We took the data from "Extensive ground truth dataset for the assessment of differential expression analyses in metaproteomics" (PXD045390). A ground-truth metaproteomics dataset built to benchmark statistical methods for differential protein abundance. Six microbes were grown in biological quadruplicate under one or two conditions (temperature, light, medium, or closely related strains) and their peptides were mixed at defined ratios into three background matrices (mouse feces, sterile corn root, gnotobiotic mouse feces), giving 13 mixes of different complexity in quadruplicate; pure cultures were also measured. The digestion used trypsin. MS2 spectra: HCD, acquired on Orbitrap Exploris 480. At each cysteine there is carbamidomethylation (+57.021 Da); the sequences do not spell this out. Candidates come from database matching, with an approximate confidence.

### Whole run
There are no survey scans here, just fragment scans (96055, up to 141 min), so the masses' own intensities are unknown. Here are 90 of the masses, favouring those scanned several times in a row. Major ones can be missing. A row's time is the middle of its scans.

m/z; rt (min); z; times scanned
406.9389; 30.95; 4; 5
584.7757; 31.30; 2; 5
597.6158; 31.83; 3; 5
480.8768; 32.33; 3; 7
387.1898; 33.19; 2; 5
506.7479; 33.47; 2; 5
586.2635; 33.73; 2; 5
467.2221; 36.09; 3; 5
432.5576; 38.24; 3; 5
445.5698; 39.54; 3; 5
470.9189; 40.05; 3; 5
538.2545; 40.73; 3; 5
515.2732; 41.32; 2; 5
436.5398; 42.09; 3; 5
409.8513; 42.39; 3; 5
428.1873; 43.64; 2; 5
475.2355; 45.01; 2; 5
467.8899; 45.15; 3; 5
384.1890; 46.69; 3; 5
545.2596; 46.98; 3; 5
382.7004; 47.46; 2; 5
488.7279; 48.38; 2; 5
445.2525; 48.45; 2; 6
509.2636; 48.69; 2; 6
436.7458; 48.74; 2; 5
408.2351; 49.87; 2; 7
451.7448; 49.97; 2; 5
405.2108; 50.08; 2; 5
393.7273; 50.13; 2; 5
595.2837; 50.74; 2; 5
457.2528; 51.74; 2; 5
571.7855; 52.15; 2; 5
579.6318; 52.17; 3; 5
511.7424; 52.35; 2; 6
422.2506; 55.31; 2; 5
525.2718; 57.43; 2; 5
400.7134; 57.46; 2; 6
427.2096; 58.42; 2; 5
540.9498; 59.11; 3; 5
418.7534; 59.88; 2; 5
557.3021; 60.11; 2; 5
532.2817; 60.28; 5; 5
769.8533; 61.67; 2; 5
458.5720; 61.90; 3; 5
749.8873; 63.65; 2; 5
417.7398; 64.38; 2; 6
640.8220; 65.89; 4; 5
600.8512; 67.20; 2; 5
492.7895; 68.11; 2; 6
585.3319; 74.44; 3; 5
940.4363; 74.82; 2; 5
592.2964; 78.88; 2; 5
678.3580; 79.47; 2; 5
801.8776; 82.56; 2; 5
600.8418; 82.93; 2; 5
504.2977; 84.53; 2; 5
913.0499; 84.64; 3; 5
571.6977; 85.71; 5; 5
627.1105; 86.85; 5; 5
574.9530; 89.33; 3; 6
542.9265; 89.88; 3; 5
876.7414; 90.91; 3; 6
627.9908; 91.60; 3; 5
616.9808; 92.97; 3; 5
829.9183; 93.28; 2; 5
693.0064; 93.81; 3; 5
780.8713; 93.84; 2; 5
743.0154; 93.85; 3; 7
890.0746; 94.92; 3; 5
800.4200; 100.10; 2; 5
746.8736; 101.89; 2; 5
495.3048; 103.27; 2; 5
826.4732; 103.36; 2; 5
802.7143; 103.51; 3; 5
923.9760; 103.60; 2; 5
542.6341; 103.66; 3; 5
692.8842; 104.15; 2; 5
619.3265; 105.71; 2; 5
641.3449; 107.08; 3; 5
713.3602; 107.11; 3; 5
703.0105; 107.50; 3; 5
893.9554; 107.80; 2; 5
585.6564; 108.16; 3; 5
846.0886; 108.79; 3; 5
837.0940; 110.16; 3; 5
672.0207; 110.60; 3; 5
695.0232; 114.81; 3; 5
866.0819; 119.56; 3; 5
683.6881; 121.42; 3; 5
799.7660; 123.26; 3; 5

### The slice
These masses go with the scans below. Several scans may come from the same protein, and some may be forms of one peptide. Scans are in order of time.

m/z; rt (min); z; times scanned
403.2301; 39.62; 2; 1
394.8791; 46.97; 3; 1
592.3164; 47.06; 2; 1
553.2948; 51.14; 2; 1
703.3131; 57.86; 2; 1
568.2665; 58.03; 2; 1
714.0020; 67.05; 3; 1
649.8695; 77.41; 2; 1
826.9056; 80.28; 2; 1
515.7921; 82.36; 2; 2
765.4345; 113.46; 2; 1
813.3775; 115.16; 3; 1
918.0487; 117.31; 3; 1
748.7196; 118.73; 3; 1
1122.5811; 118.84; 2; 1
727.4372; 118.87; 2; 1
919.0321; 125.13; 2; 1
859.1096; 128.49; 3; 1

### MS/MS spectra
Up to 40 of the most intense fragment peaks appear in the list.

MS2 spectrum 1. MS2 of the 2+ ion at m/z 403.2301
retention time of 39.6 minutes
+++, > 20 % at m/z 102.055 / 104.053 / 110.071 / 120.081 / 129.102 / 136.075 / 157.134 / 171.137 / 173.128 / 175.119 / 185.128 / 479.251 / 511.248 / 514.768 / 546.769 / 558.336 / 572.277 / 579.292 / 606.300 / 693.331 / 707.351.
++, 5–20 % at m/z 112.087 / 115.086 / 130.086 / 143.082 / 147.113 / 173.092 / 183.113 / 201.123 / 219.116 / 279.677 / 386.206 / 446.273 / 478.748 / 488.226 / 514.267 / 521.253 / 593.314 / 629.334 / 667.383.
Fragment ions: no ion series assigned
Best hit: none found

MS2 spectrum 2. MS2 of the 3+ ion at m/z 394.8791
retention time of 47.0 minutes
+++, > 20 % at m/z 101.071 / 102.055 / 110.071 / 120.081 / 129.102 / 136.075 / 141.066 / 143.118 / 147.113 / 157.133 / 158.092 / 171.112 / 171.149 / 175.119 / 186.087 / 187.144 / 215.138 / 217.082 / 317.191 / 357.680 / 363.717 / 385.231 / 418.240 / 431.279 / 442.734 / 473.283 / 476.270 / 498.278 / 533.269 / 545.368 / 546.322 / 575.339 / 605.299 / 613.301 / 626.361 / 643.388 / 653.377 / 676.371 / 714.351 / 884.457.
Fragment ions:
175.119 → y1
498.278 → y4
613.301 → y5
714.351 → y6
357.680 → y6²⁺
884.457 → y8
442.734 → y8²⁺
186.087 → b2
158.092 → a2
110.071 → immonium H
Best hit: NALGITDSHVR, almost certain, 99%
From: DD-peptidase zinc-binding domain-containing protein (GGE16_001866, A0AAE2SVQ6, Rhizobium leguminosarum)

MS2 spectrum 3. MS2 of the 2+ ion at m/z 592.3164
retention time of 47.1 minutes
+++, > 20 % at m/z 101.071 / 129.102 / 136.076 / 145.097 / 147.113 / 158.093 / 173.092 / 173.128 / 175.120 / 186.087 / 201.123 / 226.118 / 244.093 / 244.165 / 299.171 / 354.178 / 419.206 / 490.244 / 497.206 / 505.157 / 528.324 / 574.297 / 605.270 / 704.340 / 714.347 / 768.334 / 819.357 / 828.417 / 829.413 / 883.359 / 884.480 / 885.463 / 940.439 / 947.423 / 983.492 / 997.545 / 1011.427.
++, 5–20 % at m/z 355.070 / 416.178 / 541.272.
Fragment ions:
175.120 → y1
714.347 → y6
997.545 → y9
186.087 → b2
299.171 → b3
158.093 → a2
Best hit: NALGITDSHVR via the M+1 peak, about even, 55%
From: DD-peptidase zinc-binding domain-containing protein (GGE16_001866, A0AAE2SVQ6, Rhizobium leguminosarum), if the peptide is right

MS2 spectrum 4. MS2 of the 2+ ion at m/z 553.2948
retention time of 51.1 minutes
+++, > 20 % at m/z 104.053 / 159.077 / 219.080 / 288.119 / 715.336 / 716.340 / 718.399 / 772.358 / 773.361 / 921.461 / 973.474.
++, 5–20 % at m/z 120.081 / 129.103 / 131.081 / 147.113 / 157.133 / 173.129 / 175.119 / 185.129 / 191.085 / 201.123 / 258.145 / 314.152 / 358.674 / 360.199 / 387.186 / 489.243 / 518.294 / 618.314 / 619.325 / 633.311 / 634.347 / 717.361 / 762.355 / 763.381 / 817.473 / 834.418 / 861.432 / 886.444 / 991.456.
Fragment ions:
175.119 → y1
634.347 → y6
763.381 → y7
834.418 → y8
921.461 → y9
185.129 → b2
157.133 → a2
Best hit: ALSAEGTLSTR, highly likely, 90%
From: Rhizobium leguminosarum bv. viciae plasmid pRL10 complete genome, strain 3841 (pRL100056, Q1M875, Rhizobium johnstonii)
Another precursor seems to contribute: MSIGPEEANR (2+), giving b2 219.080, y3 360.199, y4 489.243, y6 715.336, y7 772.358

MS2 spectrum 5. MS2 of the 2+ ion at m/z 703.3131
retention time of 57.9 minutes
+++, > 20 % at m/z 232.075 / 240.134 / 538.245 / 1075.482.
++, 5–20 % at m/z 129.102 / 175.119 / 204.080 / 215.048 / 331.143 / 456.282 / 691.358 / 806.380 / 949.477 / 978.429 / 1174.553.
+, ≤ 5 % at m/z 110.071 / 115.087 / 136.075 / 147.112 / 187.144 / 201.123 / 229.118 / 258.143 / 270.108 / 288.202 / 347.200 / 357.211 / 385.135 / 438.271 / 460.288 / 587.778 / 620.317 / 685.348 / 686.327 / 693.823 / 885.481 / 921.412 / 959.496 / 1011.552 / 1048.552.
Fragment ions:
175.119 → y1
347.200 → y3
460.288 → y4
620.317 → y5
691.358 → y6
806.380 → y7
921.412 → y8
978.429 → y9
1075.482 → y10
538.245 → y10²⁺
1174.553 → y11
587.778 → y11²⁺
232.075 → b2
331.143 → b3
204.080 → a2
270.108 → internal-PGD
385.135 → internal-PGDD
Best hit: ACVPGDDACLTAR, almost certain, 99%
From: YkgJ family cysteine cluster protein (pRL90129A, Q1M8U2, Rhizobium johnstonii)

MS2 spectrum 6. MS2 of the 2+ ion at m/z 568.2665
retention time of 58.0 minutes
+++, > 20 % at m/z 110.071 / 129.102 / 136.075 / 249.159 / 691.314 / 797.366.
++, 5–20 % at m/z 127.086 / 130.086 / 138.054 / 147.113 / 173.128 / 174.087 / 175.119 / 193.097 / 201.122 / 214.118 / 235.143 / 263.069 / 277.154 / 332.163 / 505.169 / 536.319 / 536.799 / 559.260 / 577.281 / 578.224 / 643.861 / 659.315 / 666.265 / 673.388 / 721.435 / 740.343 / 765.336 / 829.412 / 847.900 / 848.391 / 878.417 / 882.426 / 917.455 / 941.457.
Fragment ions:
175.119 → y1
666.265 → y5
765.336 → y6
878.417 → y7
559.260 → parent-H2O²⁺
Best hit: QELVEMCAR, more likely than not, 75%
From: Rhizobium leguminosarum bv. viciae plasmid pRL10 complete genome, strain 3841 (pRL100056, Q1M875, Rhizobium johnstonii), if the peptide is right

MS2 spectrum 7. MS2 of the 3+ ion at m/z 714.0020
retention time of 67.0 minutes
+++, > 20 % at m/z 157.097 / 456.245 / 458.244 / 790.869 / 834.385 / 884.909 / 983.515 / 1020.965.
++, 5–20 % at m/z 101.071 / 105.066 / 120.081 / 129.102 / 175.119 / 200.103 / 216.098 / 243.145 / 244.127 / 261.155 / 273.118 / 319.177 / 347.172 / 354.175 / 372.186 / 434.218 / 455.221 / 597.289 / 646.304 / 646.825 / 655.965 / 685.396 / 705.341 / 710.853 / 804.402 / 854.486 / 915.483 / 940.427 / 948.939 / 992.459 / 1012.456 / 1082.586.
Fragment ions:
175.119 → y1
434.218 → y3
646.304 → y5
915.483 → y7
458.244 → y7²⁺
597.289 → y9²⁺
646.825 → y10²⁺
710.853 → y11²⁺
790.869 → y12²⁺
834.385 → y13²⁺
884.909 → y14²⁺
948.939 → y15²⁺
992.459 → y16²⁺
1020.965 → y17²⁺
157.097 → b2
244.127 → b3
372.186 → b4
940.427 → y15-NH3²⁺
1012.456 → y17-NH3²⁺
354.175 → b4-H2O
455.221 → b5-H2O
129.102 → a2
216.098 → internal-SQ
273.118 → internal-GSQ
101.071 → immonium Q
Best hit: VGSQTSCQVYDLRPDVCR, almost certain, 99%
From: YkgJ family cysteine cluster protein (pRL90129A, Q1M8U2, Rhizobium johnstonii)
Another precursor seems to contribute: AGAFVEGTDIHALK (2+), giving b3 200.103, b4 347.172, y9 983.515, y10 1082.586

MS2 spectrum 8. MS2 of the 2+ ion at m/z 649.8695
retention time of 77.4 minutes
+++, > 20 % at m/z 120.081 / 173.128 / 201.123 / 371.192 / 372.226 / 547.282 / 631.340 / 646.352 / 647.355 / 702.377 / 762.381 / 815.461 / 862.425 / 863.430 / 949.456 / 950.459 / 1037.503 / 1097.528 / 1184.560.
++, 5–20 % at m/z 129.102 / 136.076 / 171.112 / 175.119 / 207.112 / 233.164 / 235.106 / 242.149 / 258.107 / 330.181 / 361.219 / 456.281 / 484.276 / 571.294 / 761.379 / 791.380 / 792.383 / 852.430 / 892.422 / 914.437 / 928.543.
Fragment ions:
372.226 → y4
631.340 → y7
702.377 → y8
815.461 → y9
928.543 → y10
171.112 → b2
242.149 → b3
371.192 → b4
484.276 → b5
129.102 → y1-H2O
201.123 → y2-NH3
456.281 → a5
258.107 → internal-GAE
Best hit: LGAELIASATPGAK, almost certain, 99%
From: Rhizobium leguminosarum bv. viciae plasmid pRL10 complete genome, strain 3841 (pRL100056, Q1M875, Rhizobium johnstonii)
Another precursor seems to contribute: LSFSTDVGESVR (2+), giving y1 175.119, y3 361.219, y5 547.282, y6 646.352, y7 761.379, y8 862.425, y9 949.456

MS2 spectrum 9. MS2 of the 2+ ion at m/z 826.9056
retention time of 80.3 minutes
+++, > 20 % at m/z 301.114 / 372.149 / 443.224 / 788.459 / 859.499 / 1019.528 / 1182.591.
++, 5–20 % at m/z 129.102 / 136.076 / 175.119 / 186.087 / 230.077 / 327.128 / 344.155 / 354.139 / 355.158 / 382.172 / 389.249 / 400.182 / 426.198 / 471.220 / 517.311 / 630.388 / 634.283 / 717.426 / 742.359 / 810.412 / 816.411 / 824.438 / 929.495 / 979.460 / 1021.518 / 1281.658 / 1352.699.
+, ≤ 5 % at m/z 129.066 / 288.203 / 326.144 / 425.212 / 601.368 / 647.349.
Fragment ions:
175.119 → y1
288.203 → y2
389.249 → y3
517.311 → y4
630.388 → y5
717.426 → y6
788.459 → y7
859.499 → y8
1019.528 → y9
1182.591 → y10
1281.658 → y11
1352.699 → y12
129.066 → b2
186.087 → b3
301.114 → b4
372.149 → b5
471.220 → b6
634.283 → b7
354.139 → b5-H2O
344.155 → a5
443.224 → a6
230.077 → internal-GGD
136.076 → immonium Y
Best hit: AGGDAVYCAASLQTIR, almost certain, 99%
From: 3-methyl-2-oxobutanoate hydroxymethyltransferase (pRL110619, Q1M5B6, Rhizobium johnstonii)

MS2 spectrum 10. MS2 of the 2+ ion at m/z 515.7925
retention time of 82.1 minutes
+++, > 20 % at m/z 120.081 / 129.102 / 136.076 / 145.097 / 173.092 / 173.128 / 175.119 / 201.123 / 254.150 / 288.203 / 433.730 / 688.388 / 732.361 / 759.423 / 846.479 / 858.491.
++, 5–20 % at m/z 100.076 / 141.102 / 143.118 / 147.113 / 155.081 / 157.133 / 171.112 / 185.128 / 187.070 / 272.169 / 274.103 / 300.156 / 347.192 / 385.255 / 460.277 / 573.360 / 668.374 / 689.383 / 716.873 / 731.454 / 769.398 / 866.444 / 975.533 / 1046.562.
Fragment ions:
147.113 → y1
347.192 → y3
460.277 → y4
573.360 → y5
688.388 → y6
759.423 → y7
858.491 → y8
173.092 → b2
129.102 → y1-H2O
155.081 → b2-H2O
254.150 → b3-H2O
145.097 → a2
300.156 → internal-ADL
Best hit: ATVADLLAEK, almost certain, 99%
From: 3-methyl-2-oxobutanoate hydroxymethyltransferase (pRL110619, Q1M5B6, Rhizobium johnstonii)
Another precursor seems to contribute: LSGELAEDAFKPLR (3+), giving y1 175.119, b2 201.123, y2 288.203, y3 385.255, y6 731.454, y7 846.479, y9 1046.562

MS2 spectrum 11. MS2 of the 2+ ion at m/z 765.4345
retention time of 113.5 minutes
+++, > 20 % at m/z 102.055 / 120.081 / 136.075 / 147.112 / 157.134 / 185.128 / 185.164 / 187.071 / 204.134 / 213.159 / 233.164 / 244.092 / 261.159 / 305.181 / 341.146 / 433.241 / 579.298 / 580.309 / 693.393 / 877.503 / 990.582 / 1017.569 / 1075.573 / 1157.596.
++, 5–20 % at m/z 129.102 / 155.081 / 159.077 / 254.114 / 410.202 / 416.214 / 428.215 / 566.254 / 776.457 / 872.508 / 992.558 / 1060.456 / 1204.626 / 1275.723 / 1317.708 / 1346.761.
Fragment ions:
147.112 → y1
1075.573 → y9
1204.626 → y10
1317.708 → y11
213.159 → b2
129.102 → y1-H2O
185.164 → a2
102.055 → immonium E
Best hit: VILESAELTQIWK, highly likely, 90%
From: Rhizobium leguminosarum bv. viciae plasmid pRL10 complete genome, strain 3841 (pRL100056, Q1M875, Rhizobium johnstonii)

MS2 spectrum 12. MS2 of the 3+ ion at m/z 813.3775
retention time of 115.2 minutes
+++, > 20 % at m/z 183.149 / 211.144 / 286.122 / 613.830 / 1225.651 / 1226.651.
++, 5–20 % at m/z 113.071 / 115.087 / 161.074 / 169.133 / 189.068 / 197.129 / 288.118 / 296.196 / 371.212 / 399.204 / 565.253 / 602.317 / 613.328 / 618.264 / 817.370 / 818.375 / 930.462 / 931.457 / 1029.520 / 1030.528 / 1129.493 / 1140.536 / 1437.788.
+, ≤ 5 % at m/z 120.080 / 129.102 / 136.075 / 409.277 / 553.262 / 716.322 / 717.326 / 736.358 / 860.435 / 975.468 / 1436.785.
Fragment ions:
618.264 → y5
1129.493 → y10
565.253 → y10²⁺
736.358 → b7
1140.536 → b10
120.080 → immonium F
136.075 → immonium Y
Best hit: SPIGYFAFEQPAPGDELPCEGR via the M+1 peak, about even, 55%
Another precursor seems to contribute: GMPIPVVITYYQDK (2+), giving b2 189.068, b3 286.122, b4 399.204, y4 553.262, y5 716.322, y6 817.370, y7 930.462, y8 1029.520, y10 1225.651

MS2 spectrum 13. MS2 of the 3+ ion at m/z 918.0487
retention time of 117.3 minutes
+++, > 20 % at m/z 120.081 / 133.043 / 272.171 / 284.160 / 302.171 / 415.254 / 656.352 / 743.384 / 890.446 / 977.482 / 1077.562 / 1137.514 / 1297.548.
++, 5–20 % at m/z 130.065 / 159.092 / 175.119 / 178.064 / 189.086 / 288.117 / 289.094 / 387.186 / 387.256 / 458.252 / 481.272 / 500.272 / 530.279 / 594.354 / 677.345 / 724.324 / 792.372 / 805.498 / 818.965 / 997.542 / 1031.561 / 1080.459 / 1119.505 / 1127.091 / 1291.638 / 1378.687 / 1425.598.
Fragment ions:
175.119 → y1
272.171 → y2
458.252 → y3
656.352 → y5
743.384 → y6
890.446 → y7
977.482 → y8
1137.514 → y9
1297.548 → y10
1425.598 → y12
189.086 → b2
302.171 → b3
415.254 → b4
530.279 → b5
677.345 → b6
792.372 → b7
1080.459 → b9
1119.505 → y9-H2O
284.160 → b3-H2O
387.256 → a4
289.094 → internal-CQ
120.081 → immonium F
133.043 → immonium C(cam)
159.092 → immonium W
Best hit: TSLIDFDCQSCGACCSFSPTWPR, almost certain, 99%
From: YkgJ family cysteine cluster protein (pRL90129A, Q1M8U2, Rhizobium johnstonii)

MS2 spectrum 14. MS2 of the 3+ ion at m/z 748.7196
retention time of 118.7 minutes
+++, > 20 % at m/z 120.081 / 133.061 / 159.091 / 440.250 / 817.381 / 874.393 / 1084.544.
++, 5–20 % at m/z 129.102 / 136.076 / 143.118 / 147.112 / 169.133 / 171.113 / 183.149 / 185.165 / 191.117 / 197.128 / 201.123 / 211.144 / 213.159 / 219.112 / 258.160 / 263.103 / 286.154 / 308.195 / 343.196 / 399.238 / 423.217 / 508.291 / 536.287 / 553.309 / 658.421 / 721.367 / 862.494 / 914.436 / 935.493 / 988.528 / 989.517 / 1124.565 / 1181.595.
Fragment ions:
133.061 → y1
343.196 → y3
440.250 → y4
219.112 → b2
536.287 → b5
721.367 → b7
988.528 → b10
191.117 → a2
508.291 → a5
308.195 → internal-LPP
120.081 → immonium F
Best hit: AFFGLGQPGLPPGHIDAEPPIN, highly likely, 90%
From: YkgJ family cysteine cluster protein (pRL90129A, Q1M8U2, Rhizobium johnstonii)

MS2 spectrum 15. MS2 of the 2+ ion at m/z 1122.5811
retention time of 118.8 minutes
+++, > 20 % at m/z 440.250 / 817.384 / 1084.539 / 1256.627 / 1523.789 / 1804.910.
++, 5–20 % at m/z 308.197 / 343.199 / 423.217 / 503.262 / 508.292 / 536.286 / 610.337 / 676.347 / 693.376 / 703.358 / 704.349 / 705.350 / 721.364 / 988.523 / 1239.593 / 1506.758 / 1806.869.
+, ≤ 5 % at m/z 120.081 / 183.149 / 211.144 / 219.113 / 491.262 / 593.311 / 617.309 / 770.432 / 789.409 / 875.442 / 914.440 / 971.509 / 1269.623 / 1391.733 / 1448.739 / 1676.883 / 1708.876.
Same neutral mass as scan 14, in a different charge state and at about the same time. The peaks in common include that scan's b2, b5, b7, b10, y3 and y4.
Fragment ions:
343.199 → y3
440.250 → y4
1256.627 → y12
1523.789 → y15
1708.876 → y17
219.113 → b2
536.286 → b5
593.311 → b6
721.364 → b7
875.442 → b9
988.523 → b10
1804.910 → b18
423.217 → y4-NH3
1239.593 → y12-NH3
676.347 → y13-H2O²⁺
705.350 → y14-NH3²⁺
1506.758 → y15-NH3
703.358 → b7-H2O
704.349 → b7-NH3
971.509 → b10-NH3
508.292 → a5
693.376 → a7
183.149 → internal-LP-CO
211.144 → internal-LP
308.197 → internal-LPP
617.309 → internal-PPGHID
120.081 → immonium F
Best hit: AFFGLGQPGLPPGHIDAEPPIN, highly likely, 90%
From: YkgJ family cysteine cluster protein (pRL90129A, Q1M8U2, Rhizobium johnstonii)

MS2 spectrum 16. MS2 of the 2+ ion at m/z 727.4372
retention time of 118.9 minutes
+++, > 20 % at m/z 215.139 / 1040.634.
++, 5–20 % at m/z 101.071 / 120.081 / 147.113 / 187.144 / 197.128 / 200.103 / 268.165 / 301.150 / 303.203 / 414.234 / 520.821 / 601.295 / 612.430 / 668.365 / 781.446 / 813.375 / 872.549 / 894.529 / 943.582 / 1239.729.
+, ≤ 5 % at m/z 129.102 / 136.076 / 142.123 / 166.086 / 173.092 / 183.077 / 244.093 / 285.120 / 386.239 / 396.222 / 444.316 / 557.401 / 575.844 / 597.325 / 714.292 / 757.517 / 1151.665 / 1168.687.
Fragment ions:
147.113 → y1
444.316 → y4
557.401 → y5
757.517 → y7
872.549 → y8
943.582 → y9
1040.634 → y10
520.821 → y10²⁺
1168.687 → y11
1239.729 → y12
215.139 → b2
414.234 → b4
129.102 → y1-H2O
1151.665 → y11-NH3
575.844 → y11-H2O²⁺
197.128 → b2-H2O
268.165 → b3-H2O
396.222 → b4-H2O
187.144 → a2
386.239 → a4
173.092 → internal-TA
200.103 → internal-AQ
301.150 → internal-TAQ
597.325 → internal-PADSLL
101.071 → immonium Q
Best hit: LTAQPADSLLALIK, almost certain, 99%
From: Rhizobium leguminosarum bv. viciae plasmid pRL10 complete genome, strain 3841 (pRL100056, Q1M875, Rhizobium johnstonii)

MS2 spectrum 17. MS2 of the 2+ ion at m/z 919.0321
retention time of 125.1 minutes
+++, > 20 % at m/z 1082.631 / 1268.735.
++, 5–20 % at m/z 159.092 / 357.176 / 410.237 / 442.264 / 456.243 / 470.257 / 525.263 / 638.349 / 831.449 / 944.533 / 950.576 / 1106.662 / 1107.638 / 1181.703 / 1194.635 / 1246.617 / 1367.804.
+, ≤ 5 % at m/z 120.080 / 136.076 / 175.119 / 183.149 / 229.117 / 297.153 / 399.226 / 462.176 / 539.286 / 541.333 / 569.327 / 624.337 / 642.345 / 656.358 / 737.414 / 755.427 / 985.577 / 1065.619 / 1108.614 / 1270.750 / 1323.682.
Fragment ions:
175.119 → y1
985.577 → y9
1082.631 → y10
1181.703 → y11
1268.735 → y12
1367.804 → y13
357.176 → b4
470.257 → b5
569.327 → b6
656.358 → b7
755.427 → b8
638.349 → b7-H2O
737.414 → b8-H2O
442.264 → a5
541.333 → a6
229.117 → internal-ID
120.080 → immonium F
Best hit: AGIDIVSVPPSLLGPVFR, highly likely, 90%
From: 3-methyl-2-oxobutanoate hydroxymethyltransferase (pRL110619, Q1M5B6, Rhizobium johnstonii)
Another precursor seems to contribute: DMGPIESYLSIDEVIR (2+), giving y7 831.449, y8 944.533, y10 1194.635, y11 1323.682

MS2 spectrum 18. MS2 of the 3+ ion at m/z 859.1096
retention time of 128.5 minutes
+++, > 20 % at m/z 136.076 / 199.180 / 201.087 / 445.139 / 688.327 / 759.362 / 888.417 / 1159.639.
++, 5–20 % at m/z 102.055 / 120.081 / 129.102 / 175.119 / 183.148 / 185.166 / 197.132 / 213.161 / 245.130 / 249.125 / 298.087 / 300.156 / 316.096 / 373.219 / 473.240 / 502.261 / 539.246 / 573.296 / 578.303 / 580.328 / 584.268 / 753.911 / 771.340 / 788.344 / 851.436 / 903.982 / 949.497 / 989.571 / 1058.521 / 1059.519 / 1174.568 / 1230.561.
Fragment ions:
175.119 → y1
373.219 → y3
502.261 → y4
573.296 → y5
688.327 → y6
759.362 → y7
888.417 → y8
1058.521 → y10
1230.561 → y12
1174.568 → y22²⁺
199.180 → a2
300.156 → internal-DLA
473.240 → internal-PFID
102.055 → immonium E
120.081 → immonium F
136.076 → immonium Y
1059.519 → y10 isotope
Best hit: LLPFIDLAYQGLGDGLEADAEPTR via the M+1 peak, highly likely, 90%
From: Rhizobium leguminosarum bv. viciae plasmid pRL10 complete genome, strain 3841 (pRL100056, Q1M875, Rhizobium johnstonii)

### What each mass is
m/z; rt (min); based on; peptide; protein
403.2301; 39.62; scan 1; unassigned; -
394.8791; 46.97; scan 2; NALGITDSHVR; DD-peptidase zinc-binding domain-containing protein (A0AAE2SVQ6)
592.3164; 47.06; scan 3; NALGITDSHVR via the M+1 peak (uncertain); DD-peptidase zinc-binding domain-containing protein (A0AAE2SVQ6), if the peptide is right
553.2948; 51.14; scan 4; ALSAEGTLSTR; Rhizobium leguminosarum bv. viciae plasmid pRL10 complete genome, strain 3841 (Q1M875)
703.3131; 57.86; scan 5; ACVPGDDACLTAR; YkgJ family cysteine cluster protein (Q1M8U2)
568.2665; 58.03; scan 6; QELVEMCAR (uncertain); Rhizobium leguminosarum bv. viciae plasmid pRL10 complete genome, strain 3841 (Q1M875), if the peptide is right
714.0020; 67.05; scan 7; VGSQTSCQVYDLRPDVCR; YkgJ family cysteine cluster protein (Q1M8U2)
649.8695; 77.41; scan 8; LGAELIASATPGAK; Rhizobium leguminosarum bv. viciae plasmid pRL10 complete genome, strain 3841 (Q1M875)
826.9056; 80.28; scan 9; AGGDAVYCAASLQTIR; 3-methyl-2-oxobutanoate hydroxymethyltransferase (Q1M5B6)
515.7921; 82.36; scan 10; ATVADLLAEK; 3-methyl-2-oxobutanoate hydroxymethyltransferase (Q1M5B6)
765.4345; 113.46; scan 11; VILESAELTQIWK; Rhizobium leguminosarum bv. viciae plasmid pRL10 complete genome, strain 3841 (Q1M875)
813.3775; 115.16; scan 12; SPIGYFAFEQPAPGDELPCEGR via the M+1 peak (uncertain); -
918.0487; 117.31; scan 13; TSLIDFDCQSCGACCSFSPTWPR; YkgJ family cysteine cluster protein (Q1M8U2)
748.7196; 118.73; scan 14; AFFGLGQPGLPPGHIDAEPPIN; YkgJ family cysteine cluster protein (Q1M8U2)
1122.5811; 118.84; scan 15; AFFGLGQPGLPPGHIDAEPPIN; YkgJ family cysteine cluster protein (Q1M8U2)
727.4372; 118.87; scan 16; LTAQPADSLLALIK; Rhizobium leguminosarum bv. viciae plasmid pRL10 complete genome, strain 3841 (Q1M875)
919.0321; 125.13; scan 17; AGIDIVSVPPSLLGPVFR; 3-methyl-2-oxobutanoate hydroxymethyltransferase (Q1M5B6)
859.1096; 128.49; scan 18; LLPFIDLAYQGLGDGLEADAEPTR via the M+1 peak; Rhizobium leguminosarum bv. viciae plasmid pRL10 complete genome, strain 3841 (Q1M875)

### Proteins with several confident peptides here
- Scans 4, 8, 11, 16 and 18: 5 peptides of Rhizobium leguminosarum bv. viciae plasmid pRL10 complete genome, strain 3841 (pRL100056, Q1M875, Rhizobium johnstonii). These scans cover residues 5-18, 106-119, 203-226, 293-305 and 382-392 of its 395 residues. Scan 6 may belong here too.
- Scans 5, 7, 13, 14 and 15: 4 peptides of YkgJ family cysteine cluster protein (pRL90129A, Q1M8U2, Rhizobium johnstonii). These scans cover residues 2-24 and 62-114 of its 114 residues.
- Scans 9, 10 and 17: 3 peptides of 3-methyl-2-oxobutanoate hydroxymethyltransferase (pRL110619, Q1M5B6, Rhizobium johnstonii). These scans cover residues 8-17, 39-56 and 89-104 of its 271 residues.